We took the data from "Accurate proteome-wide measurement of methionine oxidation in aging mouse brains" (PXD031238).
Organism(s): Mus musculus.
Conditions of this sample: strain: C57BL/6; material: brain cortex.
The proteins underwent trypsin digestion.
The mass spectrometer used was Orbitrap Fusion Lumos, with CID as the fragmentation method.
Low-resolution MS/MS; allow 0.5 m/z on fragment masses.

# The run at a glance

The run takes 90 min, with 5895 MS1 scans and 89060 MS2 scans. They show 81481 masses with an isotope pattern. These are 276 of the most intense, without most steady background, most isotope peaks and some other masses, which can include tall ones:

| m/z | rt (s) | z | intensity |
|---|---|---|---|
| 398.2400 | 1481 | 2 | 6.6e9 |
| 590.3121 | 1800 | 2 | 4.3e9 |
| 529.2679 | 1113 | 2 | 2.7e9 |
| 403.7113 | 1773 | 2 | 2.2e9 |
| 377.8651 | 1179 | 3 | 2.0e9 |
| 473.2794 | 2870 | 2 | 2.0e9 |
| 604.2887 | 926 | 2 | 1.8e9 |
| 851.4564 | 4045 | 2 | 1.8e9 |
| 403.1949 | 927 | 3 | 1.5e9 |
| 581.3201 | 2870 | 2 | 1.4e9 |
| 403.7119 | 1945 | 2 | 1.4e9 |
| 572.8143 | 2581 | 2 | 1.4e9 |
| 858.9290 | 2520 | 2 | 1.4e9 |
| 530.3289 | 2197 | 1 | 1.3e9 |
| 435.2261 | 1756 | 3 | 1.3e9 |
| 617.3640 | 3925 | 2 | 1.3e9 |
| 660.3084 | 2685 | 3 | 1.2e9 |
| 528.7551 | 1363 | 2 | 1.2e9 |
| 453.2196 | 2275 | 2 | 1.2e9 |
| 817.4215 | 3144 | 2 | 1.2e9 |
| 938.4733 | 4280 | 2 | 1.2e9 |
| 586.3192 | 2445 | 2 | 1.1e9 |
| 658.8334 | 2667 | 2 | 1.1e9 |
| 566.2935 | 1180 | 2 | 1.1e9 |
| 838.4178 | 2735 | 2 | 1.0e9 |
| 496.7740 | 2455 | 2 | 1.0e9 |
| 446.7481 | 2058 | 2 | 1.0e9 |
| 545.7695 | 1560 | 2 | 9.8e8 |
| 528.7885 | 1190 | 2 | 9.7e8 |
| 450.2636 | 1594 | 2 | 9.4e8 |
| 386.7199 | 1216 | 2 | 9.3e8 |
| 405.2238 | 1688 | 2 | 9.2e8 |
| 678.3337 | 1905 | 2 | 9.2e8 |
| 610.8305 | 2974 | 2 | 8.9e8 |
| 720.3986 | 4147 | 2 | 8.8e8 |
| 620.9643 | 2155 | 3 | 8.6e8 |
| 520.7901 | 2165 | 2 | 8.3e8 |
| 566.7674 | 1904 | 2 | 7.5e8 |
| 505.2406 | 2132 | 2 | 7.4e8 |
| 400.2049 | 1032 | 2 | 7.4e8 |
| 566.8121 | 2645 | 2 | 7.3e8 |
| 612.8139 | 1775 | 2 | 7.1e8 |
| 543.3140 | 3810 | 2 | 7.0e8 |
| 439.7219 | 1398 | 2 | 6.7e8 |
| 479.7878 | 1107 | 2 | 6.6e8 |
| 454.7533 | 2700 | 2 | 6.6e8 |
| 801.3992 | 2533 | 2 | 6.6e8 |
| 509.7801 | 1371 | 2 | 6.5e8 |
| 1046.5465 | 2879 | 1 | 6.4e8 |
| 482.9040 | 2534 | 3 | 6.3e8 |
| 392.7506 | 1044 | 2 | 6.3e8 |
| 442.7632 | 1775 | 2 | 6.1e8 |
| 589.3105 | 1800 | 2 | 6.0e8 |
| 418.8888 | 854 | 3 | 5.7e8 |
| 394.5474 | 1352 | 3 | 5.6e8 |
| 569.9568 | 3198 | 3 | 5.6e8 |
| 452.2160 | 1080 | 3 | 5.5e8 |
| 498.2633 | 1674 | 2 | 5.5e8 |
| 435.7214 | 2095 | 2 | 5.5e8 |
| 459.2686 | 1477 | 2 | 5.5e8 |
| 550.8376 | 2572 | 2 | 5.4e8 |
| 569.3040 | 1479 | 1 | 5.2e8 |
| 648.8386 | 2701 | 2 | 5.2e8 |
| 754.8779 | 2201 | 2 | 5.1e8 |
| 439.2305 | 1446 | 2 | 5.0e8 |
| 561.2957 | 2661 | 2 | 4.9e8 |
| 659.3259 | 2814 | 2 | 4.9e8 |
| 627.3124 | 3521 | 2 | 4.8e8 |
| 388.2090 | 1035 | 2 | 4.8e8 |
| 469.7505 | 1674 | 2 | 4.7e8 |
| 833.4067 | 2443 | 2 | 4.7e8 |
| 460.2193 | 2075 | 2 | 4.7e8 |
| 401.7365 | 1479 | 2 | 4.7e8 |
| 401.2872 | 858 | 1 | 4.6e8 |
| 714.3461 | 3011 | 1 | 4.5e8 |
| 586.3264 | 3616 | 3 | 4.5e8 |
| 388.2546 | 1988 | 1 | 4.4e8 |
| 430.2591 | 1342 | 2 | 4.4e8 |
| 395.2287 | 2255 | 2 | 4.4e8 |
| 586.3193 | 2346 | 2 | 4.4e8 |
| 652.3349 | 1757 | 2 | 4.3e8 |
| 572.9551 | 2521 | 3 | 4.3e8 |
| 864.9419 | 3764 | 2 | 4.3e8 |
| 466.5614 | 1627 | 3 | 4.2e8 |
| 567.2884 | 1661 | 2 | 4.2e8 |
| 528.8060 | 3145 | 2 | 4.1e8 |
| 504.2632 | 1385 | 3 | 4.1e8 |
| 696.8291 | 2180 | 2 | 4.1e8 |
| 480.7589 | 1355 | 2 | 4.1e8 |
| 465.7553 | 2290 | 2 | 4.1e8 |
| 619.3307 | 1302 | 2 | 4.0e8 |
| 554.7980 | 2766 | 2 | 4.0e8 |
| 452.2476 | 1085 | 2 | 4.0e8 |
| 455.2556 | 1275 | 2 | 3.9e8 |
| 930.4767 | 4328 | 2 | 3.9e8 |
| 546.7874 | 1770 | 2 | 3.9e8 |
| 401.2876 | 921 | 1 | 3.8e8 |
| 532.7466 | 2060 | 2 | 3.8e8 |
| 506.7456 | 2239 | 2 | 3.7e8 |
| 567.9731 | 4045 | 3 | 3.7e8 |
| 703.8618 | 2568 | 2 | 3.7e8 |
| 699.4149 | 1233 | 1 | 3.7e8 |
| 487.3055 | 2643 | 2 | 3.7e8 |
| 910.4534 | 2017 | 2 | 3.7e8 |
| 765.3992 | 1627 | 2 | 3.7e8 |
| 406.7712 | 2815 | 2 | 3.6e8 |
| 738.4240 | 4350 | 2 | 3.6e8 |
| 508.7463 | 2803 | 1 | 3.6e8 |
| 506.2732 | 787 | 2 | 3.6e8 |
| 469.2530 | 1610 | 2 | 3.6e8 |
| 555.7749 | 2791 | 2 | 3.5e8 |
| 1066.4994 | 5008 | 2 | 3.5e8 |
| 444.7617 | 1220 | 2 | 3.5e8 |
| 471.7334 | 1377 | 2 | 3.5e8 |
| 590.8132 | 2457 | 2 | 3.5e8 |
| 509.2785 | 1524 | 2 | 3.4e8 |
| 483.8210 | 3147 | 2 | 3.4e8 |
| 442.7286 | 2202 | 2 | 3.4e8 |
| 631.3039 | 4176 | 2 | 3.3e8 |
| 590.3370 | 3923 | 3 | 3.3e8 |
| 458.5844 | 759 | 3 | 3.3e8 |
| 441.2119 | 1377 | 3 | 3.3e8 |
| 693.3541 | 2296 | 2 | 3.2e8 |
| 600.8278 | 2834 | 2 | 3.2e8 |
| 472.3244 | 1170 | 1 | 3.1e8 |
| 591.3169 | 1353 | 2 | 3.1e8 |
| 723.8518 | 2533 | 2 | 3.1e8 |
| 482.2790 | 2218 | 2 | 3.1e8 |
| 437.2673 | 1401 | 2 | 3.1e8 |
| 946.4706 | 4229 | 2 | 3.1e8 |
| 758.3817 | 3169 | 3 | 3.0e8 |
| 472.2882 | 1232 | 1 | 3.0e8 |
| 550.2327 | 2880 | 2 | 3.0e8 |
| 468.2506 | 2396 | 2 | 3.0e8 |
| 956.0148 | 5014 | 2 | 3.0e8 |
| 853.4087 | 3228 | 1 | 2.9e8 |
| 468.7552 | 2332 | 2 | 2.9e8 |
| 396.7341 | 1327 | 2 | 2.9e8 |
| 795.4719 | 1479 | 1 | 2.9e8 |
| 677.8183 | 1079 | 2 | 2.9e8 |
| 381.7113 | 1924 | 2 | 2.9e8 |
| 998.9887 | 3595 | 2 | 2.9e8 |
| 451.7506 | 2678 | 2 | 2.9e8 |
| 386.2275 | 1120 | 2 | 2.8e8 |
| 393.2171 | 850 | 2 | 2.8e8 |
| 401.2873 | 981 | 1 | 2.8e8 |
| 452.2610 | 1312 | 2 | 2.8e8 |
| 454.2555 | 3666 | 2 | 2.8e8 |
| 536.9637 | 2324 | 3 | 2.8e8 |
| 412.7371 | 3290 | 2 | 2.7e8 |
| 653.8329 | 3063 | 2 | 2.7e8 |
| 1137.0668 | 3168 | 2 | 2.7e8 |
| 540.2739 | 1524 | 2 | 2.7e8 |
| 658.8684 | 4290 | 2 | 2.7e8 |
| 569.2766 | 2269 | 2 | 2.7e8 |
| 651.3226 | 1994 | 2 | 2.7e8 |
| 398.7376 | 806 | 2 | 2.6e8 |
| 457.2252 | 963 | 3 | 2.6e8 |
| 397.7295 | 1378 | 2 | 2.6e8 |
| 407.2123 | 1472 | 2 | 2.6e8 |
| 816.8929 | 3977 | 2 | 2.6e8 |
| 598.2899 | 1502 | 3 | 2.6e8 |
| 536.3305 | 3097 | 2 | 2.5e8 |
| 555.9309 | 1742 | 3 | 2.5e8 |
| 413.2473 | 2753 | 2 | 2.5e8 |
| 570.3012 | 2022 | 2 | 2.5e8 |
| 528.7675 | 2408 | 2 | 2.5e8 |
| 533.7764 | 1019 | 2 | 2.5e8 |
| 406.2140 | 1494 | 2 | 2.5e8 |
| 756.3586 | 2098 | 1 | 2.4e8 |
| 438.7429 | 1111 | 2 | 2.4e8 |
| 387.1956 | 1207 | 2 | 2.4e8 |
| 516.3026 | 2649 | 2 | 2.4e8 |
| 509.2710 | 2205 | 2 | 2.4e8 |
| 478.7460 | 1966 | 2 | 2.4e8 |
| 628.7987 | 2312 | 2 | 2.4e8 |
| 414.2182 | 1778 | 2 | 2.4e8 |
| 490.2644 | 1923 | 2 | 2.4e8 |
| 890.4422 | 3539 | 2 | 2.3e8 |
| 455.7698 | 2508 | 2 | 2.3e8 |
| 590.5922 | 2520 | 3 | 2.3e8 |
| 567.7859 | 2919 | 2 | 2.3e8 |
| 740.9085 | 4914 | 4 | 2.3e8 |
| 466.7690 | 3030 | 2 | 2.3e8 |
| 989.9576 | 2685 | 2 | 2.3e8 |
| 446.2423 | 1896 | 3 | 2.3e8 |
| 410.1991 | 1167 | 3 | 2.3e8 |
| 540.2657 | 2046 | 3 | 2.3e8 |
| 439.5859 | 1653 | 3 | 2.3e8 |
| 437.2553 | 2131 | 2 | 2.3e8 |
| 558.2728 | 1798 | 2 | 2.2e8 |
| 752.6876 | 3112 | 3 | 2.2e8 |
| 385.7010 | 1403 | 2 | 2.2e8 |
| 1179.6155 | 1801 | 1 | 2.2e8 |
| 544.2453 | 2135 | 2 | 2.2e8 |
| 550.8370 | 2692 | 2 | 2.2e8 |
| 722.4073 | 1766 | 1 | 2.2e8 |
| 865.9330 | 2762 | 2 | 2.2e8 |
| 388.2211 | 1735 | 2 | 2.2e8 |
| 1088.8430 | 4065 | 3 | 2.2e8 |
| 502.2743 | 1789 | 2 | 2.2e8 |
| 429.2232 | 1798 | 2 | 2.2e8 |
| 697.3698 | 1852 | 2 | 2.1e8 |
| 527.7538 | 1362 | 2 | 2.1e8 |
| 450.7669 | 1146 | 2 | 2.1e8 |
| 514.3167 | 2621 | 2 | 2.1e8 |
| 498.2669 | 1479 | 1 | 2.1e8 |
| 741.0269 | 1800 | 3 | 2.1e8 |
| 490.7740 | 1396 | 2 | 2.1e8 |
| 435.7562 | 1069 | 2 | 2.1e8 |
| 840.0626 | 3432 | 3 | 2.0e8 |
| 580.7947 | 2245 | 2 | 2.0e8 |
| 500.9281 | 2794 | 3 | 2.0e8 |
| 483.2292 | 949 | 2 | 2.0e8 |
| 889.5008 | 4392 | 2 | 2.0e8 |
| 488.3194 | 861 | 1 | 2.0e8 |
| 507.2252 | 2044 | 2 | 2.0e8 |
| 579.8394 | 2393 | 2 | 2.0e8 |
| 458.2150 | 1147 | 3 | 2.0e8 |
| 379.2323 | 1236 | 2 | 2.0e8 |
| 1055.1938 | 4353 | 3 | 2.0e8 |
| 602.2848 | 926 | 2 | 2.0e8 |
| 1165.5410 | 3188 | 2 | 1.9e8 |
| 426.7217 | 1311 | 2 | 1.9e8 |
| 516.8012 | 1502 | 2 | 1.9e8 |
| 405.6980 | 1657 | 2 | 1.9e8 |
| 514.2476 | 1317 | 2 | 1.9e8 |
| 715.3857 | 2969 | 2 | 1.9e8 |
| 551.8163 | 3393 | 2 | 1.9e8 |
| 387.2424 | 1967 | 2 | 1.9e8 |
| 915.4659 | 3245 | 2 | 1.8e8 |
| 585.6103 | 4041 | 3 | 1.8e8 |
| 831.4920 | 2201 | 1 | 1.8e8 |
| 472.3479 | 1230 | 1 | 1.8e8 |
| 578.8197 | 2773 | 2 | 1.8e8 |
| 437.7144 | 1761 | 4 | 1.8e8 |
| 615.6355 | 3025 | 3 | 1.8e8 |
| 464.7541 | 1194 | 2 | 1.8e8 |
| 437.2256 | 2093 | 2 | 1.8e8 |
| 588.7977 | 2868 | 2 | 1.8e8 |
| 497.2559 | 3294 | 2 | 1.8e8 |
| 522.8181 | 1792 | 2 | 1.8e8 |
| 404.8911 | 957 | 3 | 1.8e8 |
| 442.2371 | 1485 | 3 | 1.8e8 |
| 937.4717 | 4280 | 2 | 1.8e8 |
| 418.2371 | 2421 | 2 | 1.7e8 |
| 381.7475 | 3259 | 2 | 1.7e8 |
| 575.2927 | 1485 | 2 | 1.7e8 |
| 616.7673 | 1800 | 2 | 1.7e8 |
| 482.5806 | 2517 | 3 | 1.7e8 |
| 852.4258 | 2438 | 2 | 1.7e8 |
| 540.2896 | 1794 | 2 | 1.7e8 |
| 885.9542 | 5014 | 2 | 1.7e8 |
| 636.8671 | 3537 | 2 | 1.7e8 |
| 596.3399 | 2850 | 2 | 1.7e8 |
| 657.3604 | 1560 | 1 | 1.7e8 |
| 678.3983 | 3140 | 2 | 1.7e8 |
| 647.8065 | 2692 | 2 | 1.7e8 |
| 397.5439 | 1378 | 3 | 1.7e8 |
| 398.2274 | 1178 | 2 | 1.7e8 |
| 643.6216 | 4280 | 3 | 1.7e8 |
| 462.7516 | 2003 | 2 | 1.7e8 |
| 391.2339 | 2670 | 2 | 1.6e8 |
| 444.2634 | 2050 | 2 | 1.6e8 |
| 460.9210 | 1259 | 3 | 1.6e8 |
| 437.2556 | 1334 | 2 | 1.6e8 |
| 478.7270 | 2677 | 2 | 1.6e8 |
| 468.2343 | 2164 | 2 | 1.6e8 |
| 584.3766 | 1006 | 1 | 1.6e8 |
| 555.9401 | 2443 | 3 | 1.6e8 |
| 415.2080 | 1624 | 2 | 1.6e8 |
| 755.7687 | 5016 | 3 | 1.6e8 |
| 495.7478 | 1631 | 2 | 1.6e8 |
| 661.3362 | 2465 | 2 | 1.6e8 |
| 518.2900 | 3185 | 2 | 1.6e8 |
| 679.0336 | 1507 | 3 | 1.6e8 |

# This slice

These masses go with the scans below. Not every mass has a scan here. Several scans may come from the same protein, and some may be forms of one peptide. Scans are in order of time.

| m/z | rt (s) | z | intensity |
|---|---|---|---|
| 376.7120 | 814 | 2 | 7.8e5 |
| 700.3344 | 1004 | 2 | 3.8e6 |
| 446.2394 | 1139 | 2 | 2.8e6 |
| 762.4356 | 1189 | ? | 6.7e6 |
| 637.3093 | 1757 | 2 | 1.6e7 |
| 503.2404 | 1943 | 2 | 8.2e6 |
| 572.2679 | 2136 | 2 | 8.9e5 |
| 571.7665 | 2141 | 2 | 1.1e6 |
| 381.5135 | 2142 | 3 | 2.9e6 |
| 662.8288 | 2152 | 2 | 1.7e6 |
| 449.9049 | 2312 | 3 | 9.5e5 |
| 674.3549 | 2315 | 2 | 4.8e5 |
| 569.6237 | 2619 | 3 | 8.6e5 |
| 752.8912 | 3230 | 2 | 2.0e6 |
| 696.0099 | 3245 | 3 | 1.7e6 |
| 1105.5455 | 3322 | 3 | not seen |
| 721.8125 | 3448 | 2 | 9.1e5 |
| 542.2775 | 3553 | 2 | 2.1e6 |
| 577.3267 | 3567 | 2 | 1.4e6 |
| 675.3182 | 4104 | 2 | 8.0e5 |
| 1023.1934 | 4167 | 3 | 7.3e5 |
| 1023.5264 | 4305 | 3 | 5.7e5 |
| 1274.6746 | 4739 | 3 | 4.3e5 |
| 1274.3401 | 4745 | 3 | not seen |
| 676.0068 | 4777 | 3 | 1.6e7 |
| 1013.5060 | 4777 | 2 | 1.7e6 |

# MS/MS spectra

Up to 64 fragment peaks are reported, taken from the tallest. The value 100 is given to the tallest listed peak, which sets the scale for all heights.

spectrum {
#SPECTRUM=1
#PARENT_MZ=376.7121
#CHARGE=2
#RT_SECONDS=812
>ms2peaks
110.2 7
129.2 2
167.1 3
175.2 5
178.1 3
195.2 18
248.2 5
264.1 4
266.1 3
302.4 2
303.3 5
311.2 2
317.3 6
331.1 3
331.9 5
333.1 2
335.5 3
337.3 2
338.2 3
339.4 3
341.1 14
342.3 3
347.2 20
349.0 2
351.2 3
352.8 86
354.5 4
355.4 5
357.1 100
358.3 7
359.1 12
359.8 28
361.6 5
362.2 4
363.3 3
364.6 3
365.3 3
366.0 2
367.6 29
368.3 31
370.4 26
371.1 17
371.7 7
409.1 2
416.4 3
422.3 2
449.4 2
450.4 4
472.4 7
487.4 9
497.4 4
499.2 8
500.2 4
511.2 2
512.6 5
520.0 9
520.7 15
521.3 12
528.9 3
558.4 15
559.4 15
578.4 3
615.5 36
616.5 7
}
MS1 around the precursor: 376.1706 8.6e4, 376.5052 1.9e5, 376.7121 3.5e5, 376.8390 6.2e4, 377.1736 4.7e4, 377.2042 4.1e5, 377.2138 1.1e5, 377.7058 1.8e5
Explained peaks:
- 167.1: a_2
- 175.2: y_1
- 195.2: b_2
- 248.2: b_3-H2O
- 266.1: b_3
- 303.3: y_2
- 337.3: b_4
- 367.6: p-H2O^2
- 416.4: y_3
- 450.4: b_5
- 487.4: y_4
- 558.4: y_5
- 578.4: b_6
- 615.5: y_6
- 616.5: y_6 iso1
Ranked matches: {"HGAALQR": 0.95}

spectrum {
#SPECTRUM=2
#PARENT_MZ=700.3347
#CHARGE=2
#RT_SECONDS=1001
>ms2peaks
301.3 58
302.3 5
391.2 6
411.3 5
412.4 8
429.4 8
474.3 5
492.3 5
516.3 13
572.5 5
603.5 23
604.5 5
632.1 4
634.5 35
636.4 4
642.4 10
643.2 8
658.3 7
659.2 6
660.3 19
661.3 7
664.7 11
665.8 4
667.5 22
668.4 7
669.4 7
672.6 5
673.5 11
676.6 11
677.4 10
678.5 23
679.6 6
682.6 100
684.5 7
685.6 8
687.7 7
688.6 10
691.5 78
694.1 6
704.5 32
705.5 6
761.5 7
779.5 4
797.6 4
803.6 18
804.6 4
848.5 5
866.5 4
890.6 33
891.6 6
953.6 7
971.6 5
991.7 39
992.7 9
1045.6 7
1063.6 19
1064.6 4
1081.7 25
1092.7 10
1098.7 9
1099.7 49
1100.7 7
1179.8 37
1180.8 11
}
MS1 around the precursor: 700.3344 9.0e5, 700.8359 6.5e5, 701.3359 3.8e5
Explained peaks: none made
Ranked matches: unassigned

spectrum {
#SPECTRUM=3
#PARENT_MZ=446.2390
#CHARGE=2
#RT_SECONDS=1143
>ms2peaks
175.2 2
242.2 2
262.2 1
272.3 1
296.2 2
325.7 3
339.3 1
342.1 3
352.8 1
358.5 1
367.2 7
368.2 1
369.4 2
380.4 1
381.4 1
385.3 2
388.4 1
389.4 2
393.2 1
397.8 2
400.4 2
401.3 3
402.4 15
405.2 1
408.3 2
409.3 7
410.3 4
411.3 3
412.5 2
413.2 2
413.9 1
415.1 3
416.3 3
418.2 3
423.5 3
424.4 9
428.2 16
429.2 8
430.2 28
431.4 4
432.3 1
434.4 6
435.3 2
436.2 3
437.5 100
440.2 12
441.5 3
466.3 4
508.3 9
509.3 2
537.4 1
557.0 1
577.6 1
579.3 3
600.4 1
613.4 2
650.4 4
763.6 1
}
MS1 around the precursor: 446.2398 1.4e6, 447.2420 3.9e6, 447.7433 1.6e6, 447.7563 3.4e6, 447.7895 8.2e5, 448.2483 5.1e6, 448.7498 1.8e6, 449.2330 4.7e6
Explained peaks:
- 325.7: y_6^2
- 367.2: b_4-NH3
- 368.2: b_4-NH3 iso1
- 409.3: y_3
- 437.5: p-H2O^2
- 466.3: b_5-NH3
- 508.3: y_4
- 509.3: y_4 iso1
- 579.3: y_5
- 650.4: y_6
Ranked matches: {"QIAAVM[Oxidation]SR": 0.99}

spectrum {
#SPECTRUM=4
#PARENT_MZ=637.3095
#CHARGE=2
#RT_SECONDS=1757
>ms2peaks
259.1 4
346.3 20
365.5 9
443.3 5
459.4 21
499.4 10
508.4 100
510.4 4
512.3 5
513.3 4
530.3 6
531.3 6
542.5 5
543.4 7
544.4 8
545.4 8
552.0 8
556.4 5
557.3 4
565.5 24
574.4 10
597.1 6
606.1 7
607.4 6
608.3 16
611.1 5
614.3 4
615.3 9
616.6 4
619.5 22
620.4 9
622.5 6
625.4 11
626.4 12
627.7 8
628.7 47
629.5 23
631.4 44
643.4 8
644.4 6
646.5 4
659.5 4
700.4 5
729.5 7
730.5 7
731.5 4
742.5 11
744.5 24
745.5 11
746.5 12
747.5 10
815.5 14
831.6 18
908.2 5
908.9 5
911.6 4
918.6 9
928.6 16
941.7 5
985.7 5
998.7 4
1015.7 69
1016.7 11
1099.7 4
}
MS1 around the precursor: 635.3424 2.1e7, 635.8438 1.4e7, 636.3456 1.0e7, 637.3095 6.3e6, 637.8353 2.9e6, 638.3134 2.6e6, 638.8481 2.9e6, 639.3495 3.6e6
Explained peaks:
- 259.1: b_3
- 346.3: y_3
- 443.3: b_5
- 459.4: y_4
- 499.4: y_10-H2O^2
- 508.4: y_10^2
- 512.3: b_6-H2O
- 530.3: b_6
- 565.5: y_11^2
- 574.4: y_5
- 625.4: b_7-H2O
- 626.4: b_7-NH3
- 628.7: p-H2O^2
- 631.4: y_6
- 643.4: b_7
- 700.4: b_8
- 744.5: y_7
- 745.5: y_7 iso1
- 815.5: b_9
- 831.6: y_8
- 911.6: b_10-NH3
- 918.6: y_9
- 928.6: b_10
- 985.7: b_11
- 998.7: y_10-NH3
- 1015.7: y_10
- 1016.7: y_10 iso1
- 1099.7: b_12
Ranked matches: {"SGNPSSLGDIGNR": 0.99}

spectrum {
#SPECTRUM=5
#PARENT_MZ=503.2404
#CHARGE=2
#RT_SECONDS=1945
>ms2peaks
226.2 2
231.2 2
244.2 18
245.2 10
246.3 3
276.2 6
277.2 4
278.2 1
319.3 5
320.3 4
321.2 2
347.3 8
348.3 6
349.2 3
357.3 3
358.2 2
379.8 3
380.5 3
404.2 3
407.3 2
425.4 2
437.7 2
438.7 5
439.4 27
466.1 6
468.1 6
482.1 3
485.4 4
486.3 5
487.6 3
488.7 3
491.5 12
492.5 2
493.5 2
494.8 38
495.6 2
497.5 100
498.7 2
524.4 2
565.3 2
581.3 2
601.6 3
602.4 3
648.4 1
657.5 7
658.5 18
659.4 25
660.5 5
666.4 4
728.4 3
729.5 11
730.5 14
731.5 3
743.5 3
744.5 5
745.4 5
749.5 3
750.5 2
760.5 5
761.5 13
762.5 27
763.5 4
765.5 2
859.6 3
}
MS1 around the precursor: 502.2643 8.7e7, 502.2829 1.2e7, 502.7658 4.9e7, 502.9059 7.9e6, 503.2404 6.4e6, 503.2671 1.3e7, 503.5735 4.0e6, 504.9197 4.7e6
Explained peaks:
- 245.2: b_2
- 276.2: y_2
- 486.3: b_4
- 730.5: b_6
- 731.5: b_6 iso1
- 743.5: y_6-H2O
- 744.5: y_6-NH3
- 761.5: y_6
Ranked matches: {"EDIKDEEK": 0.99}

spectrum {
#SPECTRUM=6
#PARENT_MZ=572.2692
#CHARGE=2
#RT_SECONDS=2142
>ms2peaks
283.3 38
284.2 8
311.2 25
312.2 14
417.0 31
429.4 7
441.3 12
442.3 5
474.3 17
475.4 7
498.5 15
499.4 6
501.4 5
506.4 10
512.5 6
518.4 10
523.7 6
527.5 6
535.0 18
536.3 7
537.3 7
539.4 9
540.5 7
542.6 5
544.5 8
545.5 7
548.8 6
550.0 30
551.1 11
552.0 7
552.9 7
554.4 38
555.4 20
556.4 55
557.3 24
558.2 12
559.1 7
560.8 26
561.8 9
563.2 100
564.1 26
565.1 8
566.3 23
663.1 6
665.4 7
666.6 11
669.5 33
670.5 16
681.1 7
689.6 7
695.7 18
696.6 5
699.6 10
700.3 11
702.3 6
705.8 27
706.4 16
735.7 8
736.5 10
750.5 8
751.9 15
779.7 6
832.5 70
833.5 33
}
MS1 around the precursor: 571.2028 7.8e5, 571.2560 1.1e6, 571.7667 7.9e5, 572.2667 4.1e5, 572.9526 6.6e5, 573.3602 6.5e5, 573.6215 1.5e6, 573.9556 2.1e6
Explained peaks:
- 283.3: a_2
- 311.2: b_2
- 312.2: y_2
- 417.0: y_6^2
- 441.3: y_3
- 474.3: b_3
- 475.4: b_3 iso1
- 498.5: y_7^2
- 539.4: y_4-NH3
- 556.4: y_4
- 557.3: y_4 iso1
- 563.2: p-H2O^2
- 669.5: y_5
- 670.5: y_5 iso1
- 832.5: y_6
- 833.5: y_6 iso1
Ranked matches: {"FYYLDEHR via the M+1 peak": 0.99}

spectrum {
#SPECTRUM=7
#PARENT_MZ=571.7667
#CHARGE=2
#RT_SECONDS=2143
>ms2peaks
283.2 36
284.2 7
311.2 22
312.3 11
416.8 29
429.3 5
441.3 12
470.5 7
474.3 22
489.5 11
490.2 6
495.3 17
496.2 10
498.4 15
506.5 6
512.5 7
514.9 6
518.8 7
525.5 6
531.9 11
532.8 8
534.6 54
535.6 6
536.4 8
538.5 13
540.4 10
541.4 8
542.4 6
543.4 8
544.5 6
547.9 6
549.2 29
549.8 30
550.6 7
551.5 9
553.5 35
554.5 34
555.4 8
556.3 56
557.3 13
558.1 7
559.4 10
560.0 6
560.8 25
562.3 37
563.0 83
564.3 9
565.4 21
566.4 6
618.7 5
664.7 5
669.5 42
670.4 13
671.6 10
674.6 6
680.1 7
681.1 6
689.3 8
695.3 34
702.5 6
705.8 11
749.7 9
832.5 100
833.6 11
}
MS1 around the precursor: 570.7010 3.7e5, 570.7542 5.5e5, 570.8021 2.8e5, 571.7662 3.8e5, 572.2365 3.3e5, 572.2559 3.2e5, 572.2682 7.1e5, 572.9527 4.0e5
Explained peaks:
- 283.2: a_2
- 311.2: b_2
- 312.3: y_2
- 416.8: y_6^2
- 441.3: y_3
- 474.3: b_3
- 498.4: y_7^2
- 556.3: y_4
- 557.3: y_4 iso1
- 559.4: a_4
- 563.0: p-H2O^2
- 669.5: y_5
- 670.4: y_5 iso1
- 702.5: b_5
- 832.5: y_6
- 833.6: y_6 iso1
Ranked matches: {"FYYLDEHR": 0.99}

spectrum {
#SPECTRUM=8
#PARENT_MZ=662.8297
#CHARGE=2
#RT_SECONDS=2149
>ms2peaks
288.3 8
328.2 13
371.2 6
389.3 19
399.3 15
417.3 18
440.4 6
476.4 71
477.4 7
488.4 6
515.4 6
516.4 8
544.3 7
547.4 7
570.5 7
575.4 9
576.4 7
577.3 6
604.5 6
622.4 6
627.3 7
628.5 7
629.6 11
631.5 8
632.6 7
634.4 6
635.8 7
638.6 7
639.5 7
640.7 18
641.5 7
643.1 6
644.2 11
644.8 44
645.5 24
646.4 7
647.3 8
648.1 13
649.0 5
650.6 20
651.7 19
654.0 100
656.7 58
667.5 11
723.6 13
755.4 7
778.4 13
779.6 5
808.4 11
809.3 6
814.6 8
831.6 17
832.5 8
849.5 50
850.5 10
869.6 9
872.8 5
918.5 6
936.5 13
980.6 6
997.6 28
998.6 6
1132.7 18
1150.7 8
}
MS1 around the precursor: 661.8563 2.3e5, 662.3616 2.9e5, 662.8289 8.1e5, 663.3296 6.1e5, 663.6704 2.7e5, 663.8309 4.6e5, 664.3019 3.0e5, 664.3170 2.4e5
Explained peaks:
- 288.3: y_2
- 328.2: b_3
- 371.2: y_3-H2O
- 389.3: y_3
- 476.4: y_4
- 477.4: y_4 iso1
- 547.4: y_5
- 570.5: b_5
- 604.5: y_6
- 654.0: p-H2O^2
- 755.4: y_7
- 778.4: b_7
- 831.6: b_8-H2O
- 849.5: b_8
- 850.5: b_8 iso1
- 869.6: y_8
- 918.5: b_9-H2O
- 936.5: b_9
- 980.6: y_9-NH3
- 997.6: y_9
- 998.6: y_9 iso1
- 1132.7: b_11-H2O
- 1150.7: b_11
Ranked matches: {"TLIQNC[+47.9847]GASTIR": 0.40, "other": 0.60}

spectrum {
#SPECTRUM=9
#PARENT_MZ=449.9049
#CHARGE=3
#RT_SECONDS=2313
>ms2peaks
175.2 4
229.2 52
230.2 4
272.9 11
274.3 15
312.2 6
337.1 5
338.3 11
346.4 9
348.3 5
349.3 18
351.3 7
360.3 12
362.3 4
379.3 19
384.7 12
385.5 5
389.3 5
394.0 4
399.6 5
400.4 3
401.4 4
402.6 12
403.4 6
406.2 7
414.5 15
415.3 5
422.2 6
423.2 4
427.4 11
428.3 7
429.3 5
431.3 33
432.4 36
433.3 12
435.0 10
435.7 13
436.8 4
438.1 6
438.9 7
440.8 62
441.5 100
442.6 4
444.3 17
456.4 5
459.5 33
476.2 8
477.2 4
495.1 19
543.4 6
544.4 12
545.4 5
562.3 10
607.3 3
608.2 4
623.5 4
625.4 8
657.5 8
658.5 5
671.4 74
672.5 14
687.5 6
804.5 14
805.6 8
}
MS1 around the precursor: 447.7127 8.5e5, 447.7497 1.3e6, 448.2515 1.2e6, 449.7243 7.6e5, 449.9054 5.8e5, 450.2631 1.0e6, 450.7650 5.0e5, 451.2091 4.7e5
Explained peaks:
- 175.2: y_1
- 229.2: y_2-NH3
- 272.9: y_5^2
- 346.4: y_6^2
- 360.3: y_3
- 431.3: y_4
- 444.3: p-H2O^3
- 459.5: b_7^2
- 495.1: b_8^2
- 544.4: y_5
- 545.4: y_5 iso1
- 657.5: b_5
- 804.5: b_6
- 805.6: b_6 iso1
Ranked matches: {"RLEEEFLANAR": 0.95}

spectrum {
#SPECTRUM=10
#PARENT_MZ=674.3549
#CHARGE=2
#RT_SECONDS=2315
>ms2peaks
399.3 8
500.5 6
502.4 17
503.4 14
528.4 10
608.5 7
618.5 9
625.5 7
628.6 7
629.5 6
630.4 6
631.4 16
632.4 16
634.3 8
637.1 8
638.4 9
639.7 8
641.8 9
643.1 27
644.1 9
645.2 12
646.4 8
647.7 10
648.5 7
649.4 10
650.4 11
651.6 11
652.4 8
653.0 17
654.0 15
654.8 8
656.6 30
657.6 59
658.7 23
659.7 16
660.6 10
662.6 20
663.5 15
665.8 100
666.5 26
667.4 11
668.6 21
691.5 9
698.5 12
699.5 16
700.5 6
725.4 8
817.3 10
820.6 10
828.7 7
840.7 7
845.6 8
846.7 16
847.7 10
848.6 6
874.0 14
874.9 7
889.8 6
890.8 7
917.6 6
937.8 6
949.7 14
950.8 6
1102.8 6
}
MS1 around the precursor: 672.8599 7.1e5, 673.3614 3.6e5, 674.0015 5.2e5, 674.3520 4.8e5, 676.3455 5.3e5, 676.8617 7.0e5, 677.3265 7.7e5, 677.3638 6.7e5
Explained peaks:
- 399.3: b_3
- 528.4: b_4
- 657.6: b_5
- 658.7: b_5 iso1
- 665.8: p-H2O^2
- 691.5: y_6
- 820.6: y_7
- 917.6: b_7
- 949.7: y_8
- 950.8: y_8 iso1
Ranked matches: {"RLEEEFLANAR": 0.90}

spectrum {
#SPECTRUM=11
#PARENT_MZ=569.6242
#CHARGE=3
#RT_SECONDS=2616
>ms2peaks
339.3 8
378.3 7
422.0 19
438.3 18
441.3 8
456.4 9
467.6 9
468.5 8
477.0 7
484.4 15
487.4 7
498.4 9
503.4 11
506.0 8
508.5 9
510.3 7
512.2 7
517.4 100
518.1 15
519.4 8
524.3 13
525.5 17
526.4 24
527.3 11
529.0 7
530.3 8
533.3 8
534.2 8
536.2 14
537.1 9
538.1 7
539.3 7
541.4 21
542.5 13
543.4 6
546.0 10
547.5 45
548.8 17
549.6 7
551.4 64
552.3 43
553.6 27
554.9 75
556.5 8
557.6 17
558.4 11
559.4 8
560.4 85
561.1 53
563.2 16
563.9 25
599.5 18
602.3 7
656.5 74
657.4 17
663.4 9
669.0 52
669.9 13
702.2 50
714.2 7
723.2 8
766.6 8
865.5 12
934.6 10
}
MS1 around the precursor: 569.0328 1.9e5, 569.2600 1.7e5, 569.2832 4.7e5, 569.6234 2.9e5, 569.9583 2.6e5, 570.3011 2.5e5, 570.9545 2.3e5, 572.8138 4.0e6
Explained peaks:
- 378.3: y_7^2
- 422.0: y_8^2
- 477.0: b_9^2
- 484.4: y_4
- 503.4: b_4-H2O
- 517.4: b_10-H2O^2
- 526.4: b_10^2
- 546.0: b_11-H2O^2
- 554.9: b_11^2
- 563.9: p-H2O^3
- 599.5: y_5
- 656.5: y_6
- 657.4: y_6 iso1
- 723.2: y_14^2
- 766.6: b_7
- 865.5: b_8
Ranked matches: {"VYEETSGVSVGDPVLR": 0.90}

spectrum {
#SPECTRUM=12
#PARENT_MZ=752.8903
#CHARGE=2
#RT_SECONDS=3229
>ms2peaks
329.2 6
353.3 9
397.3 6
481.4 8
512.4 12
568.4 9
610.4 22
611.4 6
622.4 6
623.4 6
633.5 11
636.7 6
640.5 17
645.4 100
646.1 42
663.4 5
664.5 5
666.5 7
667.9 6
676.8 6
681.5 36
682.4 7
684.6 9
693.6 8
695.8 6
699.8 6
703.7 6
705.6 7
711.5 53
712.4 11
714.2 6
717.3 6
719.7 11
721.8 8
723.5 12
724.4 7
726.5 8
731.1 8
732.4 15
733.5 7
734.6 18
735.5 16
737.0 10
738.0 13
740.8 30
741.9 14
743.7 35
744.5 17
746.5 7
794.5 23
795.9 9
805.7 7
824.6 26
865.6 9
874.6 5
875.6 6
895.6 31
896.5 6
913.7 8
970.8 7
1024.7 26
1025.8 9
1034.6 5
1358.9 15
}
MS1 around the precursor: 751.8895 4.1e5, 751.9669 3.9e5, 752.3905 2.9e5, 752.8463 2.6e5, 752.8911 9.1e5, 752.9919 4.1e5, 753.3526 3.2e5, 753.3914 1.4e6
Explained peaks:
- 353.3: b_3
- 397.3: y_3
- 481.4: b_4
- 512.4: y_4
- 610.4: b_5
- 611.4: b_5 iso1
- 622.4: y_5-H2O
- 623.4: y_5-NH3
- 633.5: y_11^2
- 640.5: y_5
- 663.4: b_6-H2O
- 664.5: b_6-NH3
- 681.5: b_6
- 682.4: b_6 iso1
- 693.6: y_6-H2O
- 711.5: y_6
- 712.4: y_6 iso1
- 743.7: p-H2O^2
- 794.5: b_7
- 824.6: y_7
- 865.6: b_8
- 895.6: y_8
- 896.5: y_8 iso1
- 1024.7: y_9
- 1025.8: y_9 iso1
- 1358.9: b_12
Ranked matches: {"[Gln->pyro-Glu]-QQLQEALAQDLHK": 0.99}

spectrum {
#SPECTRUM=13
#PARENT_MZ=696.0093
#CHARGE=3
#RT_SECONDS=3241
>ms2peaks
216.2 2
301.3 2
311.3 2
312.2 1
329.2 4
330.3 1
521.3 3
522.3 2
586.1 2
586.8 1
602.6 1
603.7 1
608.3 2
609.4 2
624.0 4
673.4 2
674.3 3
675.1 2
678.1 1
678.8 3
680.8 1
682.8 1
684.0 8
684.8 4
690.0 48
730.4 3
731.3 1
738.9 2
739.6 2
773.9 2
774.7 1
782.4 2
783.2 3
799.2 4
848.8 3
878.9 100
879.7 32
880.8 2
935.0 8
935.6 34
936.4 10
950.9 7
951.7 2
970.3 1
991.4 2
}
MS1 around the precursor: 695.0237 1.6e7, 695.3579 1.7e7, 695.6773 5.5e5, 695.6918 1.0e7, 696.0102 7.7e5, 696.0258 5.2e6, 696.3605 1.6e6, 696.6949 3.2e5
Explained peaks: none made
Ranked matches: unidentified

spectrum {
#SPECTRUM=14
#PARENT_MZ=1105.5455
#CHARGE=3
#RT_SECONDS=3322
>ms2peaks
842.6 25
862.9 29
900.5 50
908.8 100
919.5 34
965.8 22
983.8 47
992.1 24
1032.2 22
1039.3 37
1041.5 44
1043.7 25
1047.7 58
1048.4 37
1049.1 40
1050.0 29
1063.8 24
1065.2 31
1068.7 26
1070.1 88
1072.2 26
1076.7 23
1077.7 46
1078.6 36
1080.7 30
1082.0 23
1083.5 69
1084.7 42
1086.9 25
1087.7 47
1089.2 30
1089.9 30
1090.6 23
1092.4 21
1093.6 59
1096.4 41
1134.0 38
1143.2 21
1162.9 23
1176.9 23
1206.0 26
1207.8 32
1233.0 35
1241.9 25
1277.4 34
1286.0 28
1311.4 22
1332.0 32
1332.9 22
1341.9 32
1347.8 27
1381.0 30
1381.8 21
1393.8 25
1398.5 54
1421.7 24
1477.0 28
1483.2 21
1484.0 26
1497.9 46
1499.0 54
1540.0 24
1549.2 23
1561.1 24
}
Explained peaks: none made
Ranked matches: unassigned

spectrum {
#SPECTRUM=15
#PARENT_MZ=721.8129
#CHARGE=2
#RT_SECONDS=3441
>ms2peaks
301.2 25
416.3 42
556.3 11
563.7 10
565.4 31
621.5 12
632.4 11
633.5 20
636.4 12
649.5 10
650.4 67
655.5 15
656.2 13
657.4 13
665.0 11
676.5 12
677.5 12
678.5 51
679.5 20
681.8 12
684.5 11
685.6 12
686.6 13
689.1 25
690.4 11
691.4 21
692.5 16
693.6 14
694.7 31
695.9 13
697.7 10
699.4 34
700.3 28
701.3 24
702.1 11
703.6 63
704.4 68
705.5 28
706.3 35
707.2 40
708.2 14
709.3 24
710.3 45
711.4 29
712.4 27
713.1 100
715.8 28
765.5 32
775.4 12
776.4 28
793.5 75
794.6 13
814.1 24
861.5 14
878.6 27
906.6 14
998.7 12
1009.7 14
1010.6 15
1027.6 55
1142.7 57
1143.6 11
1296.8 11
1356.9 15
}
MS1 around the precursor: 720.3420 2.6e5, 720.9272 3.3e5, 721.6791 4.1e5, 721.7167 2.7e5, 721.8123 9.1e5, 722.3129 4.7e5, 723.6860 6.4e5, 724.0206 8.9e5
Explained peaks:
- 301.2: y_3
- 416.3: y_4
- 632.4: b_6-H2O
- 650.4: b_6
- 676.5: y_6
- 765.5: b_7
- 861.5: b_8-NH3
- 878.6: b_8
Ranked matches: {"MFGSNLDLM[Oxidation]DPGQ via the M+2 peak": 0.50, "other": 0.50}

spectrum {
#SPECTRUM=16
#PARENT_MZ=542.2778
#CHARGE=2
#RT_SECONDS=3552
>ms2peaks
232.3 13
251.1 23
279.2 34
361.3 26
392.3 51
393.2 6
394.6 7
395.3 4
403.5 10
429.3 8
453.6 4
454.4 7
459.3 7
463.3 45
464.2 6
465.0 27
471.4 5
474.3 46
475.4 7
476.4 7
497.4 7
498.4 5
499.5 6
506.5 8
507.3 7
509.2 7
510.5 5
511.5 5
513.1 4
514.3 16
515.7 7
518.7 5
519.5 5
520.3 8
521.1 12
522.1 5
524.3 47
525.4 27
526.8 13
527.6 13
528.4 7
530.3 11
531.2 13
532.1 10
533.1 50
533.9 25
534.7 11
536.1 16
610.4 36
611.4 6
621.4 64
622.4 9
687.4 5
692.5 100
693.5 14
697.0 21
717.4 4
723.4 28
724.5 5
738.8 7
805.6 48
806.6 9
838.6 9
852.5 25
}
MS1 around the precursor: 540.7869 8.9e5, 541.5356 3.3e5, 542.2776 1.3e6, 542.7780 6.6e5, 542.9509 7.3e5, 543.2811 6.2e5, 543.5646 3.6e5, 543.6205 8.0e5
Explained peaks:
- 232.3: y_2
- 251.1: a_2
- 279.2: b_2
- 361.3: y_3
- 392.3: b_3
- 393.2: b_3 iso1
- 403.5: y_7^2
- 463.3: b_4
- 464.2: b_4 iso1
- 474.3: y_4
- 475.4: y_4 iso1
- 533.1: p-H2O^2
- 610.4: b_5
- 611.4: b_5 iso1
- 621.4: y_5
- 622.4: y_5 iso1
- 692.5: y_6
- 693.5: y_6 iso1
- 723.4: b_6
- 724.5: b_6 iso1
- 805.6: y_7
- 806.6: y_7 iso1
- 852.5: b_7
Ranked matches: {"DYIAFIEGR": 0.99}

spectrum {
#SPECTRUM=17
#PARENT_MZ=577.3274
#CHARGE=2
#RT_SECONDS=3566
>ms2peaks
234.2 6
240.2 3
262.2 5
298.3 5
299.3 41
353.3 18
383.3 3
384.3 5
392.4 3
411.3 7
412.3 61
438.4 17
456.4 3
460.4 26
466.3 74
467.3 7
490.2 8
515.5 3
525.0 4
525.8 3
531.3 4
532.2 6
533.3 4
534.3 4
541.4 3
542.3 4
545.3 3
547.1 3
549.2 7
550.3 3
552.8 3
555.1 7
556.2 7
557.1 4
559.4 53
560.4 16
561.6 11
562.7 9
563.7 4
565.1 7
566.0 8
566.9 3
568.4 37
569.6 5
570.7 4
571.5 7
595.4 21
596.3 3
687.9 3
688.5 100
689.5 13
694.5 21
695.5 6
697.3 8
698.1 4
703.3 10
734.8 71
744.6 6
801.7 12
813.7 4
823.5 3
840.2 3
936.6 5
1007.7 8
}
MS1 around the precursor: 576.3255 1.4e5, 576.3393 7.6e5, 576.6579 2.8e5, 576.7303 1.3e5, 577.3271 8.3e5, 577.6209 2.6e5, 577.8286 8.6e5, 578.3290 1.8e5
Explained peaks:
- 240.2: b_2
- 353.3: b_3
- 438.4: a_4
- 460.4: y_4
- 466.3: b_4
- 467.3: b_4 iso1
- 541.4: y_5-H2O
- 559.4: y_5
- 560.4: y_5 iso1
- 568.4: p-H2O^2
- 595.4: b_5
- 596.3: b_5 iso1
- 688.5: y_6
- 689.5: y_6 iso1
- 694.5: b_6
- 695.5: b_6 iso1
- 801.7: y_7
- 823.5: b_7
- 936.6: b_8
- 1007.7: b_9
Ranked matches: {"[Gln->pyro-Glu]-QQLIEVEIAK": 0.99}

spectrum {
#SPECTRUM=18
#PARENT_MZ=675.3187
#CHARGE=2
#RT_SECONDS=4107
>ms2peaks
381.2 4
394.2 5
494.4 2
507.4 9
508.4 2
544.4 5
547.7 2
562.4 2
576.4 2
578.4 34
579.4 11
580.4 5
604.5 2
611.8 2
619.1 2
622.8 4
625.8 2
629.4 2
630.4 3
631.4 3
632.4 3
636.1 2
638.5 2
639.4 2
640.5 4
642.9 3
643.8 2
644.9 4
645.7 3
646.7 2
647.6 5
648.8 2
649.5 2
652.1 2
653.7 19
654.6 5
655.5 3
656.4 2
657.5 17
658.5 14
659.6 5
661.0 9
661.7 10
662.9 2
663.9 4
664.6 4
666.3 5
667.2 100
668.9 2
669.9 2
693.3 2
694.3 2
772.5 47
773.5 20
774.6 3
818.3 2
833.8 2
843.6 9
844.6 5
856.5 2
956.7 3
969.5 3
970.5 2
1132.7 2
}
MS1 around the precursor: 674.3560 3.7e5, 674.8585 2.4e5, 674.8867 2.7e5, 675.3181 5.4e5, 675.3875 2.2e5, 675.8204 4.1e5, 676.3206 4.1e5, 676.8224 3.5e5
Explained peaks:
- 381.2: y_3
- 394.2: b_3
- 494.4: y_4
- 507.4: b_4
- 508.4: b_4 iso1
- 578.4: b_5
- 579.4: b_5 iso1
- 640.5: y_5-NH3
- 657.5: y_5
- 693.3: b_6
- 772.5: y_6
- 773.5: y_6 iso1
- 843.6: y_7
- 844.6: y_7 iso1
- 856.5: b_7
- 956.7: y_8
- 969.5: b_8
- 970.5: b_8 iso1
Ranked matches: {"C[+47.9847]LELADYLYAK": 0.40, "other": 0.60}

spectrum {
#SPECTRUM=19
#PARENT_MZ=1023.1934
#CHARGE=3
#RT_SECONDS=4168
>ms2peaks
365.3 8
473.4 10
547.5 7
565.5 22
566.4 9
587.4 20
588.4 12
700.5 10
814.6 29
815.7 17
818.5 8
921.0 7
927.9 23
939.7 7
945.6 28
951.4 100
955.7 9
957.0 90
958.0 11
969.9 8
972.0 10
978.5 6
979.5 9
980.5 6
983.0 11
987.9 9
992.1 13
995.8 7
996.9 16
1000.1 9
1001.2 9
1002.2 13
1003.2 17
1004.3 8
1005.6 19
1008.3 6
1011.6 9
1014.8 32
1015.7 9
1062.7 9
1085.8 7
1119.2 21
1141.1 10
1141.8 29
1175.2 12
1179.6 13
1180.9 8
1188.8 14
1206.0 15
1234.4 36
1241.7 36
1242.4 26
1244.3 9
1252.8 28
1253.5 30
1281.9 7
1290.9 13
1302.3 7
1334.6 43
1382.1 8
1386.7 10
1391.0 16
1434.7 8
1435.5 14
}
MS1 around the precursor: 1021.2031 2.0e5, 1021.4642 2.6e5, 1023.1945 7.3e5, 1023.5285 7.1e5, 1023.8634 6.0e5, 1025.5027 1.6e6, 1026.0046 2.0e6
Explained peaks:
- 473.4: y_4
- 547.5: b_6-H2O
- 565.5: b_6
- 566.4: b_6 iso1
- 587.4: y_5
- 700.5: y_6
- 814.6: y_7
- 815.7: y_7 iso1
- 818.5: b_9
- 927.9: b_19^2 or y_8
- 992.1: b_20^2
- 1014.8: y_9
- 1015.7: y_9 iso1
- 1085.8: y_10
- 1175.2: y_22^2
- 1434.7: y_28^2
Ranked matches: {"TVPPAVPGVTFLSGGQSEEEASLNLNAINR": 0.90}

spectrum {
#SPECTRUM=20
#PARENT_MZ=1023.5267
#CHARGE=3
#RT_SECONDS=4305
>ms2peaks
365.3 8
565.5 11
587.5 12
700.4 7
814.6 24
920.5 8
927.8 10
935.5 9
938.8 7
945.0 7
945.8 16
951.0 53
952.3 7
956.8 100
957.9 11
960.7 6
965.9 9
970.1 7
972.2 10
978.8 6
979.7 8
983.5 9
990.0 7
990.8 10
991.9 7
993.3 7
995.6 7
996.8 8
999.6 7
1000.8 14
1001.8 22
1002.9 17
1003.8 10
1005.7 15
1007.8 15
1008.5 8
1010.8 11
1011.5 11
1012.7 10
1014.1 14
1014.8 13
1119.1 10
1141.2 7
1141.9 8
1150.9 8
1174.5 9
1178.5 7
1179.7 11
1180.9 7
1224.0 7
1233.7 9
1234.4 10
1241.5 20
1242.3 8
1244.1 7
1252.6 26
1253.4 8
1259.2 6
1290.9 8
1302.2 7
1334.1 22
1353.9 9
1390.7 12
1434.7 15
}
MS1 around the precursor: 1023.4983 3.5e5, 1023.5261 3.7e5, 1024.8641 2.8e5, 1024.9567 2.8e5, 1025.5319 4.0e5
Explained peaks:
- 565.5: b_6
- 587.5: y_5
- 700.4: y_6
- 814.6: y_7
- 927.8: b_19^2 or y_8
- 945.0: y_18^2
- 1001.8: y_19^2
- 1014.8: y_9
- 1179.7: b_12
- 1241.5: b_25^2
- 1252.6: y_24^2
- 1334.1: b_27^2
- 1434.7: y_28^2
Ranked matches: {"TVPPAVPGVTFLSGGQSEEEASLNLNAINR via the M+1 peak": 0.60, "TVPPAVPGVTFLSGGQ[Deamidated]SEEEASLNLNAINR": 0.20, "other": 0.20}

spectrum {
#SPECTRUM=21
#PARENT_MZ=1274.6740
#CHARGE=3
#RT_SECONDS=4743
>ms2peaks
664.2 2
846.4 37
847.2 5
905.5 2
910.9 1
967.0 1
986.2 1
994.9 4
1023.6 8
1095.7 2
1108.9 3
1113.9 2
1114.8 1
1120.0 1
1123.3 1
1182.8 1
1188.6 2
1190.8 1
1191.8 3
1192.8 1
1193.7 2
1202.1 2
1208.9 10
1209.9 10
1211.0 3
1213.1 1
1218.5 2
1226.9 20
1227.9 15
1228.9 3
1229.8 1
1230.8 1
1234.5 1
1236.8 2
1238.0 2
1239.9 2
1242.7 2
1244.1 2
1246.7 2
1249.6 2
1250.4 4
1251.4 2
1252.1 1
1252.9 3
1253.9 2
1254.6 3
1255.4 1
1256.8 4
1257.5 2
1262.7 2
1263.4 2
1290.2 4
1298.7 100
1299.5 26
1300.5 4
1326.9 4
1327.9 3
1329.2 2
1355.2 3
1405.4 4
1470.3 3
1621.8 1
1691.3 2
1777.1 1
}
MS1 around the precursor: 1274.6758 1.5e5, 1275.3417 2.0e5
Explained peaks:
- 846.4: y_16^2
- 994.9: y_19^2
- 1023.6: y_20^2
- 1108.9: y_22^2
- 1191.8: b_25^2
- 1226.9: b_12
- 1227.9: b_12 iso1
- 1250.4: y_25^2
- 1298.7: y_26^2
- 1355.2: y_27^2
- 1470.3: y_29^2
Ranked matches: {"VLDLSGNALETLPPGEGLGPAEPPGLPQLQSLN[Deamidated]LSGNR": 0.35, "VLDLSGNALETLPPGEGLGPAEPPGLPQLQSLNLSGN[Deamidated]R": 0.30, "VLDLSGNALETLPPGEGLGPAEPPGLPQLQ[Deamidated]SLNLSGNR": 0.10, "VLDLSGNALETLPPGEGLGPAEPPGLPQ[Deamidated]LQSLNLSGNR": 0.10, "other": 0.15}

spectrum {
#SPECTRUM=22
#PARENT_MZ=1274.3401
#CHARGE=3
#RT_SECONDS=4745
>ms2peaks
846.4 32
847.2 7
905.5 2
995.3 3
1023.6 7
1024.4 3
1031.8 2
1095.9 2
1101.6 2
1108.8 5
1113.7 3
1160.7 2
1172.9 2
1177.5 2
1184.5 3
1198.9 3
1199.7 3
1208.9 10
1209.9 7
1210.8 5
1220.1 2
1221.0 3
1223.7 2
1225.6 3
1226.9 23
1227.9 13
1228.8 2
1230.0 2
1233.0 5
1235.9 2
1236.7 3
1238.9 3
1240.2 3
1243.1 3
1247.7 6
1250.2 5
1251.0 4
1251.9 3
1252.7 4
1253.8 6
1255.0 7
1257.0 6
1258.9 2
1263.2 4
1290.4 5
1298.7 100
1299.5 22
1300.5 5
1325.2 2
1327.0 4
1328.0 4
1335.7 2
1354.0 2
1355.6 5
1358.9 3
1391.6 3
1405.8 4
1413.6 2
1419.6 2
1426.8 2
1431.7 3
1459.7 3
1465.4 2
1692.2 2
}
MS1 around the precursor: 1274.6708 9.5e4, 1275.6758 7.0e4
Explained peaks:
- 846.4: y_16^2
- 1101.6: y_10
- 1208.9: b_12-H2O
- 1209.9: b_12-H2O iso1
- 1226.9: b_12
- 1227.9: b_12 iso1
- 1459.7: b_15-H2O
Ranked matches: {"VLDLSGNALETLPPGEGLGPAEPPGLPQLQSLNLSGNR": 0.60, "other": 0.40}

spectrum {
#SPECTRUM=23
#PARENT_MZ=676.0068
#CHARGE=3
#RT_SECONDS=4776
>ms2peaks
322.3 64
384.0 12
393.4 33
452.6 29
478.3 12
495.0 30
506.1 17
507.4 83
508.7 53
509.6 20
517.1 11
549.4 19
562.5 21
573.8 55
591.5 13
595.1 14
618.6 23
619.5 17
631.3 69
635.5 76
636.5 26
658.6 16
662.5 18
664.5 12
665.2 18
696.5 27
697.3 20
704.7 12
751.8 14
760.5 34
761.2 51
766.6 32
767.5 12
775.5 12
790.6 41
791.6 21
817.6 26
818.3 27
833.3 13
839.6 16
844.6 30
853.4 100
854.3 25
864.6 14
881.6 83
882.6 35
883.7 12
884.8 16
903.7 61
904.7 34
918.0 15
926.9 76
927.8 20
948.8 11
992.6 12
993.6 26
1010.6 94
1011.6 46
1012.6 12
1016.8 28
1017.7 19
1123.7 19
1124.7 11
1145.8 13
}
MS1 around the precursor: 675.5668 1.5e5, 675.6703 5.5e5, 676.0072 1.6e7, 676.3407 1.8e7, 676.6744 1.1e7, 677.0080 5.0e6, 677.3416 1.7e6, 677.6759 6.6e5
Explained peaks:
- 322.3: y_2
- 384.0: y_6^2
- 393.4: y_3
- 452.6: b_8^2
- 506.1: y_8^2
- 507.4: y_4
- 508.7: b_9^2
- 562.5: y_9^2
- 573.8: b_10^2
- 591.5: b_5
- 631.3: b_11^2
- 635.5: y_5
- 636.5: y_5 iso1
- 662.5: b_6
- 696.5: b_12^2
- 760.5: b_13^2
- 766.6: y_6
- 767.5: y_6 iso1
- 790.6: b_7
- 791.6: b_7 iso1
- 817.6: b_14^2
- 853.4: b_15^2
- 864.6: y_7-NH3
- 881.6: y_7
- 882.6: y_7 iso1
- 903.7: b_8
- 904.7: b_8 iso1
- 926.9: b_16^2
- 992.6: y_8-H2O
- 993.6: y_8-NH3
- 1010.6: y_8
- 1011.6: y_8 iso1
- 1016.8: b_9
- 1017.7: b_9 iso1
- 1123.7: y_9
- 1124.7: y_9 iso1
- 1145.8: b_10
Ranked matches: {"IKADYAQLLEDMQNAFR": 0.99}

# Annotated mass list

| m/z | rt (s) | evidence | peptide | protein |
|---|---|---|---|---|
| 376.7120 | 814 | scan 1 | HGAALQR | Osbp2 |
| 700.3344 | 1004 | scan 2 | no label | - |
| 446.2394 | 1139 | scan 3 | QIAAVM[Oxidation]SR | Pclo |
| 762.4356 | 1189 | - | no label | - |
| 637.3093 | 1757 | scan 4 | SGNPSSLGDIGNR | Cacnb3 |
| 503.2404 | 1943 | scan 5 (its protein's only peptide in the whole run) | EDIKDEEK | C5 (rests on one peptide) |
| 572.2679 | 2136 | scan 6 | FYYLDEHR via the M+1 peak | Plch2 |
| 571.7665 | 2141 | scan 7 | FYYLDEHR | Plch2 |
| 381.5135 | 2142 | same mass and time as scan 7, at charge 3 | FYYLDEHR | Plch2 |
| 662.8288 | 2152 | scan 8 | TLIQNC[+47.9847]GASTIR (only a guess) | Cct3, if the peptide is right |
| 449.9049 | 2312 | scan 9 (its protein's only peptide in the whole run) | RLEEEFLANAR | Gas2l1 (rests on one peptide) |
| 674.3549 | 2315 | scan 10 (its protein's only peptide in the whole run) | RLEEEFLANAR | Gas2l1 (rests on one peptide) |
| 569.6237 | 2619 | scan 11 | VYEETSGVSVGDPVLR | Atp6v1a |
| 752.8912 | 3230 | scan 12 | [Gln->pyro-Glu]-QQLQEALAQDLHK | Aldh3b1 |
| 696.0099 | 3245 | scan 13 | no label | - |
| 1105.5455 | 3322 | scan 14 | no label | - |
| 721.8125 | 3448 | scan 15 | MFGSNLDLM[Oxidation]DPGQ via the M+2 peak (uncertain) | Prkar2a, if the peptide is right |
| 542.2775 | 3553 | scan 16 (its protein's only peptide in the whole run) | DYIAFIEGR | Mboat2 (rests on one peptide) |
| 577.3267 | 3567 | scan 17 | [Gln->pyro-Glu]-QQLIEVEIAK | Mtcl3 |
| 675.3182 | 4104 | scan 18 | C[+47.9847]LELADYLYAK (only a guess) | Gad1, if the peptide is right |
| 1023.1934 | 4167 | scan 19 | TVPPAVPGVTFLSGGQSEEEASLNLNAINR | Aldoc |
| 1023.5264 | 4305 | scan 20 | TVPPAVPGVTFLSGGQSEEEASLNLNAINR via the M+1 peak (uncertain) | Aldoc, if the peptide is right |
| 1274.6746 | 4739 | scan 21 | VLDLSGNALETLPPGEGLGPAEPPGLPQLQSLN[Deamidated]LSGNR (site uncertain) | Lrrc47 |
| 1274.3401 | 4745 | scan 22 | VLDLSGNALETLPPGEGLGPAEPPGLPQLQSLNLSGNR (uncertain) | Lrrc47, if the peptide is right |
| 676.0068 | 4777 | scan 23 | IKADYAQLLEDMQNAFR | Atp6v1a |
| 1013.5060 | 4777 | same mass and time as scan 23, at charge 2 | IKADYAQLLEDMQNAFR | Atp6v1a |

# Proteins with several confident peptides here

- Scans 11 and 23: 2 peptides of V-type proton ATPase catalytic subunit A (Atp6v1a, P50516). These scans cover residues 66-81 and 597-613 of its 617 residues.